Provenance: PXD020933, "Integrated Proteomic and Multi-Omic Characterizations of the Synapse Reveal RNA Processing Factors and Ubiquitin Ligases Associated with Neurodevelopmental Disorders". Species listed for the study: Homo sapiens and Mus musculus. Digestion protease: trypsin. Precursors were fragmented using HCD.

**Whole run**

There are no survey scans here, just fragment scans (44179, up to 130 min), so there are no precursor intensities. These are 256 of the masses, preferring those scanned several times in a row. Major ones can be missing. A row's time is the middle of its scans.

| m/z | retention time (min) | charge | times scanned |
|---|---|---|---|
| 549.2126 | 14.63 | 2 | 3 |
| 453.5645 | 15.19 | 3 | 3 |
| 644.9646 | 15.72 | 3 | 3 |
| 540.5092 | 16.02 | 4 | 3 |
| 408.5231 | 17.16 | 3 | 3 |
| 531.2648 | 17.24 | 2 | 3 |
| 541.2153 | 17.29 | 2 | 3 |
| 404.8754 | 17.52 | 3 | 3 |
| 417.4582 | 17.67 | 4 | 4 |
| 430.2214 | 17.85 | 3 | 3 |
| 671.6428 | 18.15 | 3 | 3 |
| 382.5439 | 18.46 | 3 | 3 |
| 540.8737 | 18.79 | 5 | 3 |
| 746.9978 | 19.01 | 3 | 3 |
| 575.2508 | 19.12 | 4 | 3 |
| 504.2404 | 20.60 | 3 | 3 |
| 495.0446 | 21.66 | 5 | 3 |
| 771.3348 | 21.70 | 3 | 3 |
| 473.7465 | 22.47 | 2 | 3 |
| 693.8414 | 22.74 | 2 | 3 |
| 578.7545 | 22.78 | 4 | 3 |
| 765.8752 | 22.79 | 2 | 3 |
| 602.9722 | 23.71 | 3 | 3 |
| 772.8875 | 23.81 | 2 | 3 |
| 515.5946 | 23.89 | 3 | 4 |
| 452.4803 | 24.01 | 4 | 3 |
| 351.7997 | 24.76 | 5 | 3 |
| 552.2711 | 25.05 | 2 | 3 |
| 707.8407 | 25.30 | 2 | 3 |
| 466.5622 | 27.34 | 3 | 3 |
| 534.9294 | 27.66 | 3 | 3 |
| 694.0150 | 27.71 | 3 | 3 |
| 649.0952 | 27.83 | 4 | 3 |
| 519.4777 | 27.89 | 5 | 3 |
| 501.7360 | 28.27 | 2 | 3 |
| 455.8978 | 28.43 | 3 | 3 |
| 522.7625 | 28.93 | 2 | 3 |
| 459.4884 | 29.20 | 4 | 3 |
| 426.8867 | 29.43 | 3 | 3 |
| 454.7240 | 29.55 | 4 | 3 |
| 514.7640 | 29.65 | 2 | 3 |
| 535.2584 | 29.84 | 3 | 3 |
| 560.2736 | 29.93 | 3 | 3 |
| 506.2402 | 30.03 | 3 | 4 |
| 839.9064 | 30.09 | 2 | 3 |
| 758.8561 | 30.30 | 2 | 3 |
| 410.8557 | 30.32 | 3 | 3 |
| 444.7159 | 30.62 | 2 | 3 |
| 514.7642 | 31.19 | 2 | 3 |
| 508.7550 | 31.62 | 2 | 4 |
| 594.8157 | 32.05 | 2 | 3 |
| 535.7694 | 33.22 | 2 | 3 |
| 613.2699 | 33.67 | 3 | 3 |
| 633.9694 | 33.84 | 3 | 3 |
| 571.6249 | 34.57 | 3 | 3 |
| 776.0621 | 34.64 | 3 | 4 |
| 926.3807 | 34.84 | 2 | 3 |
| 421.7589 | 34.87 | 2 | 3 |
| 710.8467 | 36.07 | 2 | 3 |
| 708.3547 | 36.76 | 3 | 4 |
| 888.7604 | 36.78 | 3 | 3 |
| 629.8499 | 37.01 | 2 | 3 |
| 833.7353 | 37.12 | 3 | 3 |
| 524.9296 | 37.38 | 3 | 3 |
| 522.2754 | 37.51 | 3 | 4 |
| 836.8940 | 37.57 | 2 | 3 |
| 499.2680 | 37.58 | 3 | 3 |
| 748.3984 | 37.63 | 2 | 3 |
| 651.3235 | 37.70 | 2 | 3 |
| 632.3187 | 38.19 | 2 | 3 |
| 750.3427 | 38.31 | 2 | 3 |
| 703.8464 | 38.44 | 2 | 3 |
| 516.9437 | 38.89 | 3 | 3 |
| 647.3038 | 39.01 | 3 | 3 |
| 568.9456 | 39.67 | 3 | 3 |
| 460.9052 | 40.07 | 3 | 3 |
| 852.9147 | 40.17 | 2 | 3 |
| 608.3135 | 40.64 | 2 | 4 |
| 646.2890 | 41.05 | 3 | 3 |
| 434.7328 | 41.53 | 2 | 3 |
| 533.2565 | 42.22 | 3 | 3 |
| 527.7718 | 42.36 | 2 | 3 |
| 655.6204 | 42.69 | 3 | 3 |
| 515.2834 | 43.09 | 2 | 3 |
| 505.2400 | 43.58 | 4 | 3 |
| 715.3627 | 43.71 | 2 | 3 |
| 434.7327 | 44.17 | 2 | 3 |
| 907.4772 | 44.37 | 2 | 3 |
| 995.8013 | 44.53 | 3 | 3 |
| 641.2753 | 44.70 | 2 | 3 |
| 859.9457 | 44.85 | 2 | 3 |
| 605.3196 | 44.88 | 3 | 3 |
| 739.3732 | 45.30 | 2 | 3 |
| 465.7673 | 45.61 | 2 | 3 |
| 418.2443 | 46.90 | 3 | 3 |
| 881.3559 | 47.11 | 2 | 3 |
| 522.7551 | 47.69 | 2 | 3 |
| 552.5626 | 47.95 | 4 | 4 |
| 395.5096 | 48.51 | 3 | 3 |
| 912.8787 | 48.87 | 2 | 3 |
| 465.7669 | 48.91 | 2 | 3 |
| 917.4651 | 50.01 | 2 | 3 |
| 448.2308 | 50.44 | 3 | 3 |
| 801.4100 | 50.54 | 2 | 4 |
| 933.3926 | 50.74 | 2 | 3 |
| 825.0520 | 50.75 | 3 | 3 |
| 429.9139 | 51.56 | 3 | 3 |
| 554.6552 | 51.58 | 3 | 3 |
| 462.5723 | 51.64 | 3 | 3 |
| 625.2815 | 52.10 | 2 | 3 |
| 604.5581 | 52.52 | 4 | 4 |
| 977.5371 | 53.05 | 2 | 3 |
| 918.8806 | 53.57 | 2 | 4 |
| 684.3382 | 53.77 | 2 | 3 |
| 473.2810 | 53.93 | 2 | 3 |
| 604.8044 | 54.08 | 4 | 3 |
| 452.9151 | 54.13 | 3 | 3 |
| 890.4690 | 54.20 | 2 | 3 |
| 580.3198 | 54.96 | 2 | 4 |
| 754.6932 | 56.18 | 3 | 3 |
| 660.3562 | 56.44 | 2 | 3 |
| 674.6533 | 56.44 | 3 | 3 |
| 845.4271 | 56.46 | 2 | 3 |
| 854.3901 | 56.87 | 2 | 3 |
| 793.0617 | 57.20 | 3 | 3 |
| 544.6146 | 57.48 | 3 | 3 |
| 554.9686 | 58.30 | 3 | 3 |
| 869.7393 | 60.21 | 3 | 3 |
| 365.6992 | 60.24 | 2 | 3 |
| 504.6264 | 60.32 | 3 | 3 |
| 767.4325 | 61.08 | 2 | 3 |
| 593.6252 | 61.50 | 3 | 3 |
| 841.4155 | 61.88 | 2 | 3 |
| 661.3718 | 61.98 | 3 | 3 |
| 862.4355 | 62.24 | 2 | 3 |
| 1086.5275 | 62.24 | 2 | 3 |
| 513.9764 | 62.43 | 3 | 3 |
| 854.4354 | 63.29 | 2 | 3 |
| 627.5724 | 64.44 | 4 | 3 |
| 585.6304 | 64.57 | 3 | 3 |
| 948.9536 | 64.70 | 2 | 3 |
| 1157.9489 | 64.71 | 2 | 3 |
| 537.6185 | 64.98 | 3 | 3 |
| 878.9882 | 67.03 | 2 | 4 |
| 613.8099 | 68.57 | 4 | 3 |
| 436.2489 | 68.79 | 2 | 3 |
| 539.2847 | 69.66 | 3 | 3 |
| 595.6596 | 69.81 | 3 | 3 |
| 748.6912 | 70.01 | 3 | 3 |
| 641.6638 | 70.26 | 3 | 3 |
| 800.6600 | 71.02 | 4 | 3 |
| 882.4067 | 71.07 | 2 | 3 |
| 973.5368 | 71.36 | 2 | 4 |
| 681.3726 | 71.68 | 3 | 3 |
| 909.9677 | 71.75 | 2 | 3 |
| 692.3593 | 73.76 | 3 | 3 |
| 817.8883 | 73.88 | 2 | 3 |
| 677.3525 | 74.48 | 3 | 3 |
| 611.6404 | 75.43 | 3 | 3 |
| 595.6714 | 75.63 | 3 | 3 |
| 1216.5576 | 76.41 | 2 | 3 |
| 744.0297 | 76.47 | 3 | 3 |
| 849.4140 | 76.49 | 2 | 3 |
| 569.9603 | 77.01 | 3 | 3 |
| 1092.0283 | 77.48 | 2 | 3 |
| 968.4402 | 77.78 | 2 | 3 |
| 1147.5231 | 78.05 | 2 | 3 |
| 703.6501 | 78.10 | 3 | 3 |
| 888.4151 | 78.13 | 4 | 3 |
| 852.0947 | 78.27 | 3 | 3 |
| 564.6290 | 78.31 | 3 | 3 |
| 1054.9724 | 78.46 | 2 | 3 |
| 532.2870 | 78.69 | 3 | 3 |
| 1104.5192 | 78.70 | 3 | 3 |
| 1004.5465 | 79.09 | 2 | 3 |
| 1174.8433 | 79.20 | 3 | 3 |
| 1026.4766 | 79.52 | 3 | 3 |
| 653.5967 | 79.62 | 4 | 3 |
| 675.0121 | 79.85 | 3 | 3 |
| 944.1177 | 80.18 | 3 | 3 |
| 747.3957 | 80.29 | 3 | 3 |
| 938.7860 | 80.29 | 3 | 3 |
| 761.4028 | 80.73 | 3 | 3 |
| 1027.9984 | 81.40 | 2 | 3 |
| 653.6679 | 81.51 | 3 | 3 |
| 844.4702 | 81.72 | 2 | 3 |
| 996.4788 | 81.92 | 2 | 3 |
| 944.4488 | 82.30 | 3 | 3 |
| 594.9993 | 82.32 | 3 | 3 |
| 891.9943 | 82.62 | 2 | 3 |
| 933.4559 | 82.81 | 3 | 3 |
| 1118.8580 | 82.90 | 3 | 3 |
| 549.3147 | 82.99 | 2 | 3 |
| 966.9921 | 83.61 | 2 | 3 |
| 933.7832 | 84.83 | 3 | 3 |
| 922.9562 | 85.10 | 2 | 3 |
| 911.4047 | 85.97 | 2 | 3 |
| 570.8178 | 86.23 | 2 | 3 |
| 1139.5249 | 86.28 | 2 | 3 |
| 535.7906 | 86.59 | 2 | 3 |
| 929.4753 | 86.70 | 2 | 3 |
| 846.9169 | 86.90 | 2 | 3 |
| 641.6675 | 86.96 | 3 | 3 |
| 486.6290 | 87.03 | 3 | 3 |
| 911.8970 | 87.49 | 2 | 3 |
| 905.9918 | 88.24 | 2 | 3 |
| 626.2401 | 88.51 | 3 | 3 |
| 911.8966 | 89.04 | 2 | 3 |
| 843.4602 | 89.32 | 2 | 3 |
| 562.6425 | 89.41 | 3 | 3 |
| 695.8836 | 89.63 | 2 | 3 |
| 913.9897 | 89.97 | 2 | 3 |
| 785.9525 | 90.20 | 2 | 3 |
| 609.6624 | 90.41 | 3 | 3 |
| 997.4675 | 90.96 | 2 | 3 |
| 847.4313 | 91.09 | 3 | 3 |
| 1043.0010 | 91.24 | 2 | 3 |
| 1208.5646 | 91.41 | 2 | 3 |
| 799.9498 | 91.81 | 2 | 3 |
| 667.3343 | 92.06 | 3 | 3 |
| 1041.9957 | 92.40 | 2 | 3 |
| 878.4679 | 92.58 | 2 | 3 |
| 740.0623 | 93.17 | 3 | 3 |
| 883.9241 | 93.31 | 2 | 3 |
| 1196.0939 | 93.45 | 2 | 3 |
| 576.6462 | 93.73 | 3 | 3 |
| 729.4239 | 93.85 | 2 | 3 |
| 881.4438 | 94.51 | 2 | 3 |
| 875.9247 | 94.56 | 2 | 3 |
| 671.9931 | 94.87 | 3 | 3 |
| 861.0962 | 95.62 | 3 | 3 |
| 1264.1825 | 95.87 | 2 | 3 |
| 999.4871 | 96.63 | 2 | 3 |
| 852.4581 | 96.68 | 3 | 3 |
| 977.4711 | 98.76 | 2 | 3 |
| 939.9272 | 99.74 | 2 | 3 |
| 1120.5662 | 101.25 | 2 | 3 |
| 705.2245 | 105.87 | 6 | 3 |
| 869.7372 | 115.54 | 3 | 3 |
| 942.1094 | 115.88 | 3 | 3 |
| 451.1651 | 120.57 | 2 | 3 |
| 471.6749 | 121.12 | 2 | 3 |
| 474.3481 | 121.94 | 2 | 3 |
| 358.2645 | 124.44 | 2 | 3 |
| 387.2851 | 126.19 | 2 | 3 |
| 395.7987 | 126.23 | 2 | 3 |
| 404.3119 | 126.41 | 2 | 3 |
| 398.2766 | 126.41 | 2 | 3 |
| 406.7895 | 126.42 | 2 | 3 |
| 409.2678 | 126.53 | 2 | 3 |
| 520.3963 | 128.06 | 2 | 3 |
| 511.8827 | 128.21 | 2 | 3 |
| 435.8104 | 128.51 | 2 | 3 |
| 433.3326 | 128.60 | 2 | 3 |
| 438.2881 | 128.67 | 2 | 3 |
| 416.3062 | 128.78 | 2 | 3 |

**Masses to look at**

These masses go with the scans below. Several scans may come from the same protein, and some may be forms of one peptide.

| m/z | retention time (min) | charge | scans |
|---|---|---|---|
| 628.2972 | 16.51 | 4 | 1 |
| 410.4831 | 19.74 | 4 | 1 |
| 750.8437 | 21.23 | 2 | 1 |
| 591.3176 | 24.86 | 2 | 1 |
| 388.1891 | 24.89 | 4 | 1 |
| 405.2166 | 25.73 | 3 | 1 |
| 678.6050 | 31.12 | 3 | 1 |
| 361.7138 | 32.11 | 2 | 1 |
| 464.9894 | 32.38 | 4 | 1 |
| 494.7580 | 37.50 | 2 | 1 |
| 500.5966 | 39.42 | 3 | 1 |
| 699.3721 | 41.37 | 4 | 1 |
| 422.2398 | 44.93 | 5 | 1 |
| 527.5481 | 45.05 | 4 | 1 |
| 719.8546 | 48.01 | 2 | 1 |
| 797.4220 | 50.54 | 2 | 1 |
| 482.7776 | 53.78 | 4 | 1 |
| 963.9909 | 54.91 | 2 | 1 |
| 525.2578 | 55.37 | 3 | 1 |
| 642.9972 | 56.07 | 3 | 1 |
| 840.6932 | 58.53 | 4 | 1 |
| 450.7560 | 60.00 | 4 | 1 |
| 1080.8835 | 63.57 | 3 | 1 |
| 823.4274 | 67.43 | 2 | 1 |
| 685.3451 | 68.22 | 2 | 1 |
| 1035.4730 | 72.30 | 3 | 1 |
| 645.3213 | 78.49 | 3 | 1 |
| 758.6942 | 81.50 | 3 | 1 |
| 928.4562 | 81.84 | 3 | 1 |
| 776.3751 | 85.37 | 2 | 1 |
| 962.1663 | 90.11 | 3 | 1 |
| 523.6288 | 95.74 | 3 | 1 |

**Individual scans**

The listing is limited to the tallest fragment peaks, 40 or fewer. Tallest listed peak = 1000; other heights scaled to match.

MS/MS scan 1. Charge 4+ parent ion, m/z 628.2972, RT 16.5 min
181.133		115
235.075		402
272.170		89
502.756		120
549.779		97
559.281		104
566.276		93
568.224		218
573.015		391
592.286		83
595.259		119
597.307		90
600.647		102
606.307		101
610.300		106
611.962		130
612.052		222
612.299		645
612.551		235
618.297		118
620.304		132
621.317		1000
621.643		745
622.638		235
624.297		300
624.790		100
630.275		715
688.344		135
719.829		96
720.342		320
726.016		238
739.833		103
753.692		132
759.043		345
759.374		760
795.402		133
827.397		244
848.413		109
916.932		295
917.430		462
Assignment: unidentified

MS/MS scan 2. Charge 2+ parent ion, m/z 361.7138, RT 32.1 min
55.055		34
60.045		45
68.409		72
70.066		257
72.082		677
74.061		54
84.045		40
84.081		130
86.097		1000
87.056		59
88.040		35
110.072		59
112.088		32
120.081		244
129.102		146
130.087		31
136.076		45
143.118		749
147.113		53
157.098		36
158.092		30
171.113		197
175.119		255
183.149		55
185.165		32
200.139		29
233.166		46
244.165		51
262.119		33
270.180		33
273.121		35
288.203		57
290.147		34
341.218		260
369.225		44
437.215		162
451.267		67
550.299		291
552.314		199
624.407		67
Assignment: no confident match

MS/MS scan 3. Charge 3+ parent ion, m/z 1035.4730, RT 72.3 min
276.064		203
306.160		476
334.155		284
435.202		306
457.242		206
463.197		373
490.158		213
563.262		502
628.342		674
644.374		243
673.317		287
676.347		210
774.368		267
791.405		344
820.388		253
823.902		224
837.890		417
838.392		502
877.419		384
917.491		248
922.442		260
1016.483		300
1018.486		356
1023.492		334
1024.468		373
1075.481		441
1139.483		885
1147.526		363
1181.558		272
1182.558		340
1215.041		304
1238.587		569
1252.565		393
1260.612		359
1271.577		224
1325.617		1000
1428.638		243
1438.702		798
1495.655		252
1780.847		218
Assignment: LKEAQNTC[Carbamidomethyl]AMLTTFNEIDM[Oxidation]SNIQEMR (90%)
Matched peaks: y_2 (306.16), y_3 (435.20), y_4 (563.26), y_5 (676.35), y_7 (877.42), y_8 (1024.47), y_9 (1139.48), y_10 (1252.57), y_12 (1495.66), b_9 (1016.48), b_10 (1147.53), b_11 (1260.61), b_21^2 (1215.04), b_22^2 (1271.58), y_9-CH4SO (1075.48), internal-KEAQ (457.24)

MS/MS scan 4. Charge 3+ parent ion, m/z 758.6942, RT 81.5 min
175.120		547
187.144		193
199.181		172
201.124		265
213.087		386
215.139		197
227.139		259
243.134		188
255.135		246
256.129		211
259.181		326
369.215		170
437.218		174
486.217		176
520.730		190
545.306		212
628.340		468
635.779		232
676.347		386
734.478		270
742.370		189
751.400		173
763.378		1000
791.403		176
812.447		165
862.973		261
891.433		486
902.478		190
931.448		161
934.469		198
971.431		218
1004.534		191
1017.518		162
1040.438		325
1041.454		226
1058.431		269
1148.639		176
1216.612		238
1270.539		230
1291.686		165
Assignment: [Delta:H(2)C(2)]-IFC[Carbamidomethyl]C[Carbamidomethyl]HGGLSPDLQSMEQIR (30%)
Matched peaks: y_1 (175.12), y_4 (545.31), y_5 (676.35), y_6 (763.38), y_7 (891.43), y_8 (1004.53), y_10 (1216.61), b_8 (971.43), b_8^2 (486.22), b_11 (1270.54), b_11^2 (635.78), y_7-H2O^2 (437.22), b_9-H2O (1040.44), b_9-H2O^2 (520.73), a_2 (259.18), internal-LS (201.12), internal-PD (213.09)

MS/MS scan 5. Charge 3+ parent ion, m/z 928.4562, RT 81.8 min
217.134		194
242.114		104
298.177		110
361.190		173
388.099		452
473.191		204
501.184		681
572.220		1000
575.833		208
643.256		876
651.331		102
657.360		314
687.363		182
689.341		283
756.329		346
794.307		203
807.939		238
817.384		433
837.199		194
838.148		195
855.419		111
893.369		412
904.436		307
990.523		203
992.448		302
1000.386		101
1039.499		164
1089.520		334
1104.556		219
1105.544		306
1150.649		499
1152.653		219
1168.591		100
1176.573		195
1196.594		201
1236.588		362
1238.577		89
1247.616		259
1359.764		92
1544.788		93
Assignment: none found

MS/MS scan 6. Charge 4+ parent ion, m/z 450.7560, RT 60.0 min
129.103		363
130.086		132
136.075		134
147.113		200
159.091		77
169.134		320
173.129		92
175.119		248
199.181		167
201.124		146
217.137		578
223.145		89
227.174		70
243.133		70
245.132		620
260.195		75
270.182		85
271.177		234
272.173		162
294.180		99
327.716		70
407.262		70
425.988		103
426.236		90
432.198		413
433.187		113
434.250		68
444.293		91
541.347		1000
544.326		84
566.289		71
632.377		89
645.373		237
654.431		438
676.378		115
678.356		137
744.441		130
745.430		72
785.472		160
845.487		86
Assignment: VPDKLLDSSTVTHLFK (90%)
Matched peaks: y_1 (147.11), y_2 (294.18), y_3 (407.26), y_4 (544.33), y_5 (645.37), y_6 (744.44), y_7 (845.49), y_15^4 (425.99), y_1-H2O (129.10), y_1-NH3 (130.09), b_8-NH3^2 (426.24), a_2 (169.13)
Likely also present: IMLPGVLR (2+), giving y_1 (175.12), b_2 (245.13), y_4 (444.29), y_5 (541.35), y_6 (654.43), y_7 (785.47)

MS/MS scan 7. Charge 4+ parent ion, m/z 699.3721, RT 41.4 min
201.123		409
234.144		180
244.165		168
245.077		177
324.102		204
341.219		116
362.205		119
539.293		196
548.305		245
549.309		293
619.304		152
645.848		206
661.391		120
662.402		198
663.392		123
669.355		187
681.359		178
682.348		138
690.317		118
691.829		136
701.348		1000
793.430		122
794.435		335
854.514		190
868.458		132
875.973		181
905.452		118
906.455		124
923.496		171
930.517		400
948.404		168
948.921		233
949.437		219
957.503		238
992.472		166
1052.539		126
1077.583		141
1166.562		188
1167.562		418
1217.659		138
Assignment: KKGAIVTISSGSC[Carbamidomethyl]C[Carbamidomethyl]KPTPQLAAFSASK (60%)
Matched peaks: y_2 (234.14), y_7 (681.36), y_8 (794.44), y_12 (1217.66), y_17^2 (905.45), y_19^2 (992.47), b_7-NH3^2 (341.22)

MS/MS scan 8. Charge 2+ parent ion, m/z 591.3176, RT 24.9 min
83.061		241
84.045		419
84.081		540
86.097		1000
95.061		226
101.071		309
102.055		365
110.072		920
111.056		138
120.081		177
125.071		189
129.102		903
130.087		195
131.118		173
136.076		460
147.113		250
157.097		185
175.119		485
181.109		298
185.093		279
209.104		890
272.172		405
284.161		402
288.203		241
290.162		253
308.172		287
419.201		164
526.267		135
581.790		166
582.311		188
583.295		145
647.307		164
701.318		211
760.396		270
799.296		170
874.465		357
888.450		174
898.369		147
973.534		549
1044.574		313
Assignment: HAVTGEAVELR (99%)
Matched peaks: y_1 (175.12), y_2 (288.20), y_8 (874.47), y_9 (973.53), y_10 (1044.57), b_2 (209.10), b_3 (308.17), b_3-H2O (290.16), a_2 (181.11), parent-H2O^2 (582.31), imm. E-H2O (84.05), imm. L/I (86.10), imm. E (102.06), imm. H (110.07)

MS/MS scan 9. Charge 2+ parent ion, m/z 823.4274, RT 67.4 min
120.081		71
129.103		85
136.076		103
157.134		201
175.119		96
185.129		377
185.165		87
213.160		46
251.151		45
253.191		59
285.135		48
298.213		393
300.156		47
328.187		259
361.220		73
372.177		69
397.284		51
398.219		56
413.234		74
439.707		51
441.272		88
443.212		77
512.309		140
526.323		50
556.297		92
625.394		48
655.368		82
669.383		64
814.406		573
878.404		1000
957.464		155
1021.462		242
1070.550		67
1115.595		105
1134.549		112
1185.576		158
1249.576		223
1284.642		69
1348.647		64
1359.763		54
Assignment: unidentified

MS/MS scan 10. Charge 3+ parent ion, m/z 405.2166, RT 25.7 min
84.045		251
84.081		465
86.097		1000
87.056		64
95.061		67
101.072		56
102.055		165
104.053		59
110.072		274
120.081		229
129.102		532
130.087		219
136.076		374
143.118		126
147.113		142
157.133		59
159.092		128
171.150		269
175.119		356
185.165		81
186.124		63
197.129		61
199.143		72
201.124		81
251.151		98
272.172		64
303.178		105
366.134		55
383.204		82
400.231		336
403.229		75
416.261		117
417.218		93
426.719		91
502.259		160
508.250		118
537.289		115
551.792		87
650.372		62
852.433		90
Assignment: VVYSDLHPQR (99%)
Matched peaks: y_1 (175.12), y_2 (303.18), y_3 (400.23), y_4 (537.29), y_5 (650.37), y_6^2 (383.20), y_7 (852.43), y_7^2 (426.72), y_8^2 (508.25), b_2 (199.14), a_2 (171.15), internal-LH (251.15), imm. Q-NH3 (84.05), imm. L/I (86.10), imm. Q (101.07), imm. H (110.07), imm. Y (136.08)

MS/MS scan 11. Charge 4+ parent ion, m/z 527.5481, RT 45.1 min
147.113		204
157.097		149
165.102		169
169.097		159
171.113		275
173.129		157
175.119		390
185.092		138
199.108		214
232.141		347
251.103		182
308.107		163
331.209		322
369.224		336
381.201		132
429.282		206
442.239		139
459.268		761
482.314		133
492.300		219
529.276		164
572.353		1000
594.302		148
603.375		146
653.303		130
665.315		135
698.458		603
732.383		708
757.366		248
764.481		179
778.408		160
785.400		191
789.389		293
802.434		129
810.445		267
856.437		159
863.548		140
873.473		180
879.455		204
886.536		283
Assignment: GVDRTPYLGDVAVVVHPGKK (90%)
Matched peaks: y_1 (147.11), y_4 (429.28), y_7 (764.48), y_8 (863.55), b_2 (157.10), b_5 (529.28), b_7 (789.39)

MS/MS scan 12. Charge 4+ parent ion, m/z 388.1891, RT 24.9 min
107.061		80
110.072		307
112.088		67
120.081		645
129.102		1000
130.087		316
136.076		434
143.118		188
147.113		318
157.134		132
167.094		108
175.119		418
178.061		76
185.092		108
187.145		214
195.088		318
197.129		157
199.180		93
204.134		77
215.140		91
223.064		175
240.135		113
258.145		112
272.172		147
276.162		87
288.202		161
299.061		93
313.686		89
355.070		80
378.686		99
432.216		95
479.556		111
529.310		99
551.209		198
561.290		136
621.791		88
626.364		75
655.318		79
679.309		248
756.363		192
Assignment: LGHYTDAIKDC[Carbamidomethyl]EK (99%)
Matched peaks: y_1 (147.11), y_4 (551.21), y_5 (679.31), y_7^2 (432.22), y_10^2 (621.79), y_12^3 (479.56), y_1-H2O (129.10), y_1-NH3 (130.09), y_2-H2O (258.15), a_2 (143.12), imm. H (110.07), imm. Y (136.08)

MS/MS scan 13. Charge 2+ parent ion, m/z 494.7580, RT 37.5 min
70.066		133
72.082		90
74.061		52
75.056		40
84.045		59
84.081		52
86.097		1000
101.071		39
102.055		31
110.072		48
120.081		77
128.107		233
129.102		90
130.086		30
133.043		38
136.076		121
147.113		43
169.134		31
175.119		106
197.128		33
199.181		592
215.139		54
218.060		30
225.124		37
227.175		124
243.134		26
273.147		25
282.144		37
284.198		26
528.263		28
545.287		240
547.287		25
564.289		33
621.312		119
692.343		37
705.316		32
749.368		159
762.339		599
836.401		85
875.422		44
Assignment: LIGC[Carbamidomethyl]PLC[Carbamidomethyl]R (99%)
Matched peaks: y_1 (175.12), y_4 (545.29), y_4^2 (273.15), y_5 (705.32), y_6 (762.34), y_7 (875.42), b_2 (227.18), b_3 (284.20), y_4-NH3 (528.26), a_2 (199.18), internal-GC[Carbamidomethyl] (218.06), imm. P (70.07), imm. L/I (86.10), imm. C(cam) (133.04)

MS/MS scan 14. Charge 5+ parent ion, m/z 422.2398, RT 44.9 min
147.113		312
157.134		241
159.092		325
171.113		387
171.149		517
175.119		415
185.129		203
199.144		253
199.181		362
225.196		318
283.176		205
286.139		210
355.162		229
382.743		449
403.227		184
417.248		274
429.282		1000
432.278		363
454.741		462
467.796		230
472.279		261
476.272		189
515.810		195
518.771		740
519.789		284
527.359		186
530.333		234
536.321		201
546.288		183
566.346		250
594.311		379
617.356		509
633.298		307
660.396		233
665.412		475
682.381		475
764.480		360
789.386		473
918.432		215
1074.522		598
Same neutral mass as scan 11, at another charge and at about the same time. Recurring here: scan 11's b_7, y_1, y_4 and y_7.
Assignment: GVDRTPYLGDVAVVVHPGKK (90%)
Matched peaks: y_1 (147.11), y_4 (429.28), y_5 (566.35), y_6 (665.41), y_7 (764.48), y_7^2 (382.74), y_8^2 (432.28), y_9^2 (467.80), b_7 (789.39), b_10 (1074.52), internal-PGK (283.18), internal-LGD (286.14)

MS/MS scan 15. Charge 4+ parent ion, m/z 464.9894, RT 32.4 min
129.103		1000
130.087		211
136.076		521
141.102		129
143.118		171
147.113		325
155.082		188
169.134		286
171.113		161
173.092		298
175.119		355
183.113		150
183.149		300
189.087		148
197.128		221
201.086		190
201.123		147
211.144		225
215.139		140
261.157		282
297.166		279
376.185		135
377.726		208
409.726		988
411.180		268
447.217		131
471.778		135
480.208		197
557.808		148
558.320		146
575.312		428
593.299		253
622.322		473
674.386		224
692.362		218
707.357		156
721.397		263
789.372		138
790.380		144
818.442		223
Assignment: C[Carbamidomethyl]LHPLANETFVAKDNK (90%)
Matched peaks: y_1 (147.11), y_2 (261.16), y_3 (376.19), y_5 (575.31), y_6 (674.39), b_3 (411.18), b_6 (692.36), y_1-H2O (129.10), y_1-NH3 (130.09), b_7-NH3 (789.37), b_14-NH3^2 (790.38)

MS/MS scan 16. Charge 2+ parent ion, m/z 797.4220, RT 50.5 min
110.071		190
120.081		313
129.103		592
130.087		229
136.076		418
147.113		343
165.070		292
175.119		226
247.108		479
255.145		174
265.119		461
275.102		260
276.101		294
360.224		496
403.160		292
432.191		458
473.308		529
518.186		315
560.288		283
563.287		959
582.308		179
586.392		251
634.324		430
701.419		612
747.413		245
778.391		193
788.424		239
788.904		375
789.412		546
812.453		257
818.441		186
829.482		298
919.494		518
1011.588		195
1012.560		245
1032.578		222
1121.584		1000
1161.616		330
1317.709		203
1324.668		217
Assignment: M[Oxidation]QKEIVTLAPSTMK at M+1 (75%)
Matched peaks: y_1 (147.11), y_5 (563.29), y_6 (634.32), y_7 (747.41), b_2 (276.10), y_1-H2O (129.10), y_1-NH3 (130.09), b_9-H2O (1012.56)

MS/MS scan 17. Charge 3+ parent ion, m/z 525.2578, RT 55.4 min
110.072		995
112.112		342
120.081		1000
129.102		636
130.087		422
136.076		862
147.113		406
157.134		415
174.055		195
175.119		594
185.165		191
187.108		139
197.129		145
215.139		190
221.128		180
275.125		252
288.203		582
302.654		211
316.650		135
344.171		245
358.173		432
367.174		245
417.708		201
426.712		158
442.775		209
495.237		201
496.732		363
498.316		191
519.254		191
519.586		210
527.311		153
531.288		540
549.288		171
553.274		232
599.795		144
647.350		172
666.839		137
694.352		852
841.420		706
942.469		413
Assignment: IW[Dioxidation]YHTFYNELR (85%)
Matched peaks: y_1 (175.12), y_2 (288.20), y_4 (531.29), y_5 (694.35), y_6 (841.42), y_7 (942.47), parent-H2O^3 (519.25), imm. H (110.07), imm. F (120.08), imm. Y (136.08), parent-H2O^3 isotope (519.59)

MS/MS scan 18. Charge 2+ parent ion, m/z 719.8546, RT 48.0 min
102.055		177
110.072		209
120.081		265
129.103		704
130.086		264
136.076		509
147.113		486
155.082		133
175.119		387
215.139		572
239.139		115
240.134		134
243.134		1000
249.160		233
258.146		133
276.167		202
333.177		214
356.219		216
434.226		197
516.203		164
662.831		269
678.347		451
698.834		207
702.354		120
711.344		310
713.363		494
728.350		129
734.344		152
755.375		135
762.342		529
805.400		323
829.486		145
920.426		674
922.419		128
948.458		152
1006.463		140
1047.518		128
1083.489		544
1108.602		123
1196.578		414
Assignment: IELYDC[Carbamidomethyl]QQITR (99%)
Matched peaks: y_1 (175.12), y_2 (276.17), y_6 (805.40), y_7 (920.43), y_8 (1083.49), y_9 (1196.58), b_2 (243.13), b_3 (356.22), a_2 (215.14), parent-NH3^2 (711.34), imm. E (102.06), imm. Y (136.08)

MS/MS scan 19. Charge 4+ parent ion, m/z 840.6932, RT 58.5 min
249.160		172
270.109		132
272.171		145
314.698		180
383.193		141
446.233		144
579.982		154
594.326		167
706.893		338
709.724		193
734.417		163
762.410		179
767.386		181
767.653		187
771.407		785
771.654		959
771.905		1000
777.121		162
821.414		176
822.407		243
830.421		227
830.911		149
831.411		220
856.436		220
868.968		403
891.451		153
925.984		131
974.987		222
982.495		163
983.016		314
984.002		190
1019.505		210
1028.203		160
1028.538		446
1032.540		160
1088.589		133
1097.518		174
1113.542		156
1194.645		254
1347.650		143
Assignment: YLPPVVGGSPAEQVNNPELKVDASGPDVPTRR at M+1 (60%)
Matched peaks: y_5^2 (314.70), y_16^2 (868.97), y_17^2 (925.98), y_18^2 (983.02), y_19^2 (1032.54), y_23^3 (830.42), y_30^3 (1028.20), y_30^4 (771.41), a_2 (249.16), y_30^4 isotope (771.65), y_30^4 2nd isotope (771.91), y_30^3 isotope (1028.54)

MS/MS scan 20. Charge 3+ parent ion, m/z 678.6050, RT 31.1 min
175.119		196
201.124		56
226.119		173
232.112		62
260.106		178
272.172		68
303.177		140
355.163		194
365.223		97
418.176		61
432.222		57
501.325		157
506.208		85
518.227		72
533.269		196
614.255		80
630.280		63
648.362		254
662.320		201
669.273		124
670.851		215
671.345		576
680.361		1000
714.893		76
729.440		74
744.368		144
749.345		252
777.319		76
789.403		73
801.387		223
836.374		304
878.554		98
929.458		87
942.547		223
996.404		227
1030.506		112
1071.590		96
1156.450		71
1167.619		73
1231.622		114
Assignment: VC[Carbamidomethyl]PQEYTC[Carbamidomethyl]C[Carbamidomethyl]SSETEQR (99%)
Matched peaks: y_1 (175.12), y_2 (303.18), y_3 (432.22), y_4 (533.27), y_5 (662.32), y_6 (749.35), y_7 (836.37), y_8 (996.40), y_9 (1156.45), b_2 (260.11), b_5 (614.26), b_6 (777.32), a_2 (232.11), internal-PQE (355.16), internal-PQEY (518.23)

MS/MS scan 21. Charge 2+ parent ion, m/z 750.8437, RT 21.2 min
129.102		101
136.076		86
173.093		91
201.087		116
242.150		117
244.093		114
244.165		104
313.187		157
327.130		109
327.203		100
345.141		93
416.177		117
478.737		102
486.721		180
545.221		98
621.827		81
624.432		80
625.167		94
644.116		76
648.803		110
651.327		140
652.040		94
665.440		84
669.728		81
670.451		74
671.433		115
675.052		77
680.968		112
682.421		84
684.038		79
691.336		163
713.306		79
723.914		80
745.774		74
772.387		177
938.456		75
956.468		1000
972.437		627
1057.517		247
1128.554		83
Assignment: AEDGATPSPSNETPK (90%)
Matched peaks: y_2 (244.17), y_7 (772.39), y_9 (956.47), y_9^2 (478.74), y_10 (1057.52), y_11 (1128.55), b_2 (201.09), b_6 (545.22), y_1-H2O (129.10), y_3-H2O (327.20), y_9-H2O (938.46), a_2 (173.09), internal-DGA (244.09), internal-NET-H2O (327.13), internal-NET (345.14)

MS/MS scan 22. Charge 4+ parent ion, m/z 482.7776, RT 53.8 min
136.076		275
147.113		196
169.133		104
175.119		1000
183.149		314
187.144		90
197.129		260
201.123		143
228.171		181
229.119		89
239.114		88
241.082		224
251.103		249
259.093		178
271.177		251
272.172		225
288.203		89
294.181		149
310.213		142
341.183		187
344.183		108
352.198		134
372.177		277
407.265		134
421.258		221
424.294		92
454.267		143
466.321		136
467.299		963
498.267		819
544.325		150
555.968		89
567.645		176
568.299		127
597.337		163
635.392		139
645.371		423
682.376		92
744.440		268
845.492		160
Relative to scan 6, the neutral mass is about 128.09 Da heavier. Shared peaks include that scan's y_1, y_2, y_3, y_4, y_5, y_6 and y_7.
Assignment: KVPDKLLDSSTVTHLFK (99%)
Matched peaks: y_1 (147.11), y_2 (294.18), y_3 (407.27), y_4 (544.33), y_5 (645.37), y_6 (744.44), y_7 (845.49), y_15^3 (567.65), b_2 (228.17)

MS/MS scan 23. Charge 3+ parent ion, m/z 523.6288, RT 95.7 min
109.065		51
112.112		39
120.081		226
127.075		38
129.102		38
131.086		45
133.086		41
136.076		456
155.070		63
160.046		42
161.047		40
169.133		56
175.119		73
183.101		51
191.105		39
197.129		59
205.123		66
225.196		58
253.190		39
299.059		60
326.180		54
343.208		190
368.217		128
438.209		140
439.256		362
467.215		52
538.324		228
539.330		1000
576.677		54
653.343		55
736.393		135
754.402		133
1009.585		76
Assignment: [Delta:H(2)C(2)]-LLDAVDTYIPVPAR (90%)
Matched peaks: y_1 (175.12), y_3 (343.21), y_5 (539.33), b_2 (253.19), b_3 (368.22), b_4 (439.26), b_5 (538.32), b_6 (653.34), b_7 (754.40), y_3-NH3 (326.18), b_7-H2O (736.39), a_1 (112.11), a_2 (225.20), internal-PV-CO (169.13), internal-PV (197.13), imm. Y (136.08)

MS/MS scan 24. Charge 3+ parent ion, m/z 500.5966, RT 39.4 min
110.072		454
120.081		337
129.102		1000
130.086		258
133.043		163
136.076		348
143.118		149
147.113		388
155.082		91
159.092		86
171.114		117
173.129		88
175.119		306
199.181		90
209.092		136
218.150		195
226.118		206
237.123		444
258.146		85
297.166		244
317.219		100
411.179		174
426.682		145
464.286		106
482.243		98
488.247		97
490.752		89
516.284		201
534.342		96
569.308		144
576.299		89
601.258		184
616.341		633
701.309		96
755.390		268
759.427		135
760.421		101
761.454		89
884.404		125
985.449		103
Compared with scan 15, the neutral mass is about 357.16 Da lighter. Shared peaks include scan 15's b_3 and y_1. Shifted by that mass: that scan's y_5 to 218.15 (y_2 here), y_6 to 317.22 (y_3 here).
Assignment: C[Carbamidomethyl]LHPLANETFVAK (90%)
Matched peaks: y_1 (147.11), y_2 (218.15), y_3 (317.22), y_4 (464.29), b_3 (411.18), y_1-H2O (129.10), y_1-NH3 (130.09), a_1 (133.04), imm. H (110.07), imm. F (120.08)

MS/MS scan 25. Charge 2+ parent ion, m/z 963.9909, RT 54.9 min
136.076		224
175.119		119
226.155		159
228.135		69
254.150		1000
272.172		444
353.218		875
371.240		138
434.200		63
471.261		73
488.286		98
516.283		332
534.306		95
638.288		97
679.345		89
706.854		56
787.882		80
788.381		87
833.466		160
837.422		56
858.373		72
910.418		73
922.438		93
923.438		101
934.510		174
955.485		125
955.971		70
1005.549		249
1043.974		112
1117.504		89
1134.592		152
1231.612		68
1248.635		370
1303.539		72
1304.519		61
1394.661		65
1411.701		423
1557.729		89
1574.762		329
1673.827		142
Assignment: [Delta:H(2)C(2)]-INVYYNEATGNKYVPR (90%)
Matched peaks: y_1 (175.12), y_2 (272.17), y_3 (371.24), y_4 (534.31), y_7 (833.47), y_8 (934.51), y_9 (1005.55), y_10 (1134.59), y_11 (1248.64), y_12 (1411.70), y_13 (1574.76), y_13^2 (787.88), y_14 (1673.83), y_14^2 (837.42), b_2 (254.15), b_3 (353.22), b_4 (516.28), b_5 (679.35), b_7 (922.44), y_11-NH3 (1231.61), y_12-NH3 (1394.66), y_13-NH3 (1557.73), a_2 (226.16), a_4 (488.29), parent-NH3^2 (955.49), imm. Y (136.08), y_13^2 isotope (788.38), b_7 isotope (923.44)

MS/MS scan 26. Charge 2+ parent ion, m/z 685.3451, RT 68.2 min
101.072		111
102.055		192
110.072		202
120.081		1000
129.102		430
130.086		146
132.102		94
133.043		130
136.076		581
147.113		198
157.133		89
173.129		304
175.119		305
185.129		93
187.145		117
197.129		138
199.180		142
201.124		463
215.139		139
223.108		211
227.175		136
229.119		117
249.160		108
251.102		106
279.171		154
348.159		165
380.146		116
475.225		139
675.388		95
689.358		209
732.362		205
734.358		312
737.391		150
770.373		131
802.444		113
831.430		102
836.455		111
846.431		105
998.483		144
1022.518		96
Assignment: SLM[Oxidation]WVNKESFL (99%)
Matched peaks: y_1 (132.10), y_2 (279.17), y_6 (737.39), y_7 (836.46), b_2 (201.12), b_3 (348.16), a_2 (173.13), imm. E (102.06), imm. F (120.08)

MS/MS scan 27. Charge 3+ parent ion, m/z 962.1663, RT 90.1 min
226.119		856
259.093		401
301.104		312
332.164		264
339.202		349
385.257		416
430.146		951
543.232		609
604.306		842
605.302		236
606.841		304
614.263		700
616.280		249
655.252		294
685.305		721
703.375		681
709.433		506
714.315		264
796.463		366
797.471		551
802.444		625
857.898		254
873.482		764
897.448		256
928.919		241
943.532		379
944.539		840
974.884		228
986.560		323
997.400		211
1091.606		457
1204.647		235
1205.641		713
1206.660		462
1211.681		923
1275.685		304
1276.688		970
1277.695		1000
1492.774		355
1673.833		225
Assignment: LQDAFSAIGQNADLDLPQIAVVGGQSAGK at M+1 (40%); else LQDAFSAIGQN[Deamidated]ADLDLPQIAVVGGQSAGK (10%)
Matched peaks for the leading candidate: y_7 (604.31), y_8 (703.38), y_9 (802.44), y_10 (873.48), y_11 (986.56), y_13 (1211.68), internal-LPQ (339.20)

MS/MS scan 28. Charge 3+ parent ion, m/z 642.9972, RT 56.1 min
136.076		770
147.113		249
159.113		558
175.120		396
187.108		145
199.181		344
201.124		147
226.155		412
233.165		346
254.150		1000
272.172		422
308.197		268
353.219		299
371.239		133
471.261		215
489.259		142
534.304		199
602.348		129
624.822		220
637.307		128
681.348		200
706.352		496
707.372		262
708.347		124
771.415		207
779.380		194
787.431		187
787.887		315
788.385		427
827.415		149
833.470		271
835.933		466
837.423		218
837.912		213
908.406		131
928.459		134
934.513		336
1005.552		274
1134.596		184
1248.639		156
Same neutral mass as scan 25, in a different charge state. Shared peaks include scan 25's y_4, y_7, y_8, y_9, y_10, y_11, y_13^2 and y_14^2.
Assignment: [Delta:H(2)C(2)]-INVYYNEATGNKYVPR (85%)
Matched peaks: y_1 (175.12), y_2 (272.17), y_3 (371.24), y_4 (534.30), y_7 (833.47), y_8 (934.51), y_9 (1005.55), y_10 (1134.60), y_11 (1248.64), y_11^2 (624.82), y_12^2 (706.35), y_13^2 (787.89), y_14^2 (837.42), b_2 (254.15), b_3 (353.22), y_13-NH3^2 (779.38), a_2 (226.16), imm. Y (136.08), y_13^2 isotope (788.39)

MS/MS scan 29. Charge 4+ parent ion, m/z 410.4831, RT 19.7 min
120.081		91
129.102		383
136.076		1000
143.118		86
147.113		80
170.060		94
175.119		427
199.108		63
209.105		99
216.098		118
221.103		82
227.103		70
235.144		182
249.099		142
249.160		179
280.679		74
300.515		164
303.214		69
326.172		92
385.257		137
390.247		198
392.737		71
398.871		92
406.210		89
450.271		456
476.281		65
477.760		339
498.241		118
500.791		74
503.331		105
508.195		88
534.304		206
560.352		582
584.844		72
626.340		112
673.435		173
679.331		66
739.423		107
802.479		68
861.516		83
Assignment: VYAHHAVSTLGISKR (99%)
Matched peaks: y_1 (175.12), y_2 (303.21), y_3 (390.25), y_4 (503.33), y_5 (560.35), y_5^2 (280.68), y_6 (673.44), y_8 (861.52), y_11^2 (584.84), b_6 (679.33), a_2 (235.14), internal-AH (209.11), imm. Y (136.08)

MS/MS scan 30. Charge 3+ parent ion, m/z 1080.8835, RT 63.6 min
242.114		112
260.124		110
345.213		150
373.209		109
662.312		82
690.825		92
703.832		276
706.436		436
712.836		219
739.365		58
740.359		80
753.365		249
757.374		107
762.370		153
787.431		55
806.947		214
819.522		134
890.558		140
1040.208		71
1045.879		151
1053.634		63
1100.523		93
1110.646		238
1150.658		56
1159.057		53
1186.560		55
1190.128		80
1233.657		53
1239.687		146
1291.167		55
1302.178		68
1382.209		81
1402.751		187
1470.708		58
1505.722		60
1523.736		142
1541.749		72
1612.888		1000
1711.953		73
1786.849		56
Assignment: unidentified

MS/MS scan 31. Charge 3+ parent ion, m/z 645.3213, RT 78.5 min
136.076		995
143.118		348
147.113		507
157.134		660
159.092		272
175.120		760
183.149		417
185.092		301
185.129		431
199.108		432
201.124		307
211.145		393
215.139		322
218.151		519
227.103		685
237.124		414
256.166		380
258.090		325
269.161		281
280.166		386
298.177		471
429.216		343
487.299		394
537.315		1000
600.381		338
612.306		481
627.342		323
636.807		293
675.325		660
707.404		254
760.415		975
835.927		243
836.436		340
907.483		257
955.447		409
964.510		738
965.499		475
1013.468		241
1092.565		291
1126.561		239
Assignment: GVPSLMPC[Carbamidomethyl]QGFC[Carbamidomethyl]LNVVR (99%)
Matched peaks: y_1 (175.12), y_4 (487.30), y_5 (600.38), y_6 (760.42), y_7 (907.48), y_8 (964.51), y_9 (1092.57), y_11^2 (675.33), internal-PSL-H2O (280.17), internal-PSL (298.18), internal-PSLM (429.22)

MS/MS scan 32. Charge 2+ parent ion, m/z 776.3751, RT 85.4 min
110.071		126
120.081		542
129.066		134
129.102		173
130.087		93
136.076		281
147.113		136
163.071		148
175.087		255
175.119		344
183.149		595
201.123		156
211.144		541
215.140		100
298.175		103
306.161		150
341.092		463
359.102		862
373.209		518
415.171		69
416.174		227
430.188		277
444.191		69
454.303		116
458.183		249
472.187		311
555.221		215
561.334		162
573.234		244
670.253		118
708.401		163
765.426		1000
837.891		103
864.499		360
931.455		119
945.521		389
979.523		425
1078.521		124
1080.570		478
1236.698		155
Assignment: C[Carbamidomethyl]SQ[Ammonia-loss]LTDVGFTTLAR (75%)
Matched peaks: y_1 (175.12), y_5 (561.33), y_6 (708.40), y_7 (765.43), y_8 (864.50), y_9 (979.52), y_10 (1080.57), b_3 (359.10), b_4 (472.19), b_5 (573.23), b_3-H2O (341.09), b_5-H2O (555.22), b_6-H2O (670.25), a_4 (444.19), internal-LT (215.14), imm. F (120.08)

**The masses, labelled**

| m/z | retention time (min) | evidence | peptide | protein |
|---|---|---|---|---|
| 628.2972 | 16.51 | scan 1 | unknown | - |
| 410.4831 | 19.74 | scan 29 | VYAHHAVSTLGISKR | HSDL1 |
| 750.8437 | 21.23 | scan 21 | AEDGATPSPSNETPK | MARCKS |
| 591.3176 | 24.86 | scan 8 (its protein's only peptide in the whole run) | HAVTGEAVELR | PRXL2B (rests on one peptide) |
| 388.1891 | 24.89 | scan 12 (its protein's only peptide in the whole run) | LGHYTDAIKDC[Carbamidomethyl]EK | SGTB (rests on one peptide) |
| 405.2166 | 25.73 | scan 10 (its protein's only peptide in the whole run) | VVYSDLHPQR | HYCC2 (rests on one peptide) |
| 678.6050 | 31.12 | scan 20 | VC[Carbamidomethyl]PQEYTC[Carbamidomethyl]C[Carbamidomethyl]SSETEQR | GPC2 |
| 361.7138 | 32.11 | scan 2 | unknown | - |
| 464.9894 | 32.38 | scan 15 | C[Carbamidomethyl]LHPLANETFVAKDNK | FHL1 |
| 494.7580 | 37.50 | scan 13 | LIGC[Carbamidomethyl]PLC[Carbamidomethyl]R | GPC2 |
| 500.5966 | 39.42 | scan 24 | C[Carbamidomethyl]LHPLANETFVAK | FHL1 |
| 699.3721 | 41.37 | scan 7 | KKGAIVTISSGSC[Carbamidomethyl]C[Carbamidomethyl]KPTPQLAAFSASK (uncertain) | HSDL1, if the peptide is right |
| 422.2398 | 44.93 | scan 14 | GVDRTPYLGDVAVVVHPGKK | DPYSL5 |
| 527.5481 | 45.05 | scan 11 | GVDRTPYLGDVAVVVHPGKK | DPYSL5 |
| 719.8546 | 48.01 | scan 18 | IELYDC[Carbamidomethyl]QQITR | FBXL20 |
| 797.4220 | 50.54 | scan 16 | M[Oxidation]QKEIVTLAPSTMK at M+1 (uncertain) | Actbl2, if the peptide is right |
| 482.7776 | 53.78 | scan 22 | KVPDKLLDSSTVTHLFK | PSMA6 |
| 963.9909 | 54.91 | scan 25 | [Delta:H(2)C(2)]-INVYYNEATGNKYVPR | TUBB2B |
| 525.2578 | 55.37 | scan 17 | IW[Dioxidation]YHTFYNELR | Actbl2 |
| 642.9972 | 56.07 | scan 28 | [Delta:H(2)C(2)]-INVYYNEATGNKYVPR | TUBB2B |
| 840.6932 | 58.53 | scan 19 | YLPPVVGGSPAEQVNNPELKVDASGPDVPTRR at M+1 (uncertain) | GPC2, if the peptide is right |
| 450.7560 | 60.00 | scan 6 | VPDKLLDSSTVTHLFK | PSMA6 |
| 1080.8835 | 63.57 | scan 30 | unknown | - |
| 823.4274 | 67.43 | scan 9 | unknown | - |
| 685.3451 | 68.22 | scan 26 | SLM[Oxidation]WVNKESFL | CNRIP1 |
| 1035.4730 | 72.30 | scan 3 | LKEAQNTC[Carbamidomethyl]AMLTTFNEIDM[Oxidation]SNIQEMR | DLST |
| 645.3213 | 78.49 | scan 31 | GVPSLMPC[Carbamidomethyl]QGFC[Carbamidomethyl]LNVVR | GPC2 |
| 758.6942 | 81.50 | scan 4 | [Delta:H(2)C(2)]-IFC[Carbamidomethyl]C[Carbamidomethyl]HGGLSPDLQSMEQIR (only a guess) | PPP1CA (or a close relative), if the peptide is right |
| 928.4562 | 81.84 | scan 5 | unknown | - |
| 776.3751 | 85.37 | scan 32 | C[Carbamidomethyl]SQ[Ammonia-loss]LTDVGFTTLAR (uncertain) | FBXL20, if the peptide is right |
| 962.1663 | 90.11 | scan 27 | LQDAFSAIGQNADLDLPQIAVVGGQSAGK at M+1 (only a guess) | DNM1, if the peptide is right |
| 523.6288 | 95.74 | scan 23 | [Delta:H(2)C(2)]-LLDAVDTYIPVPAR | TUFM |

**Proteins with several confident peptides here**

- Scans 6 and 22: 2 peptides of Proteasome subunit alpha type-6 (PSMA6, P60900). These scans cover residues 55-71 of its 246 residues.
- Scans 13, 20 and 31: 3 peptides of Glypican-2 (GPC2, Q8N158). These scans cover residues 61-76 and 257-281 of its 579 residues. Scan 19 may belong here too.
- Scans 15 and 24: 2 peptides of Four and a half LIM domains protein 1 (FHL1, Q13642). These scans cover residues 71-86 of its 323 residues.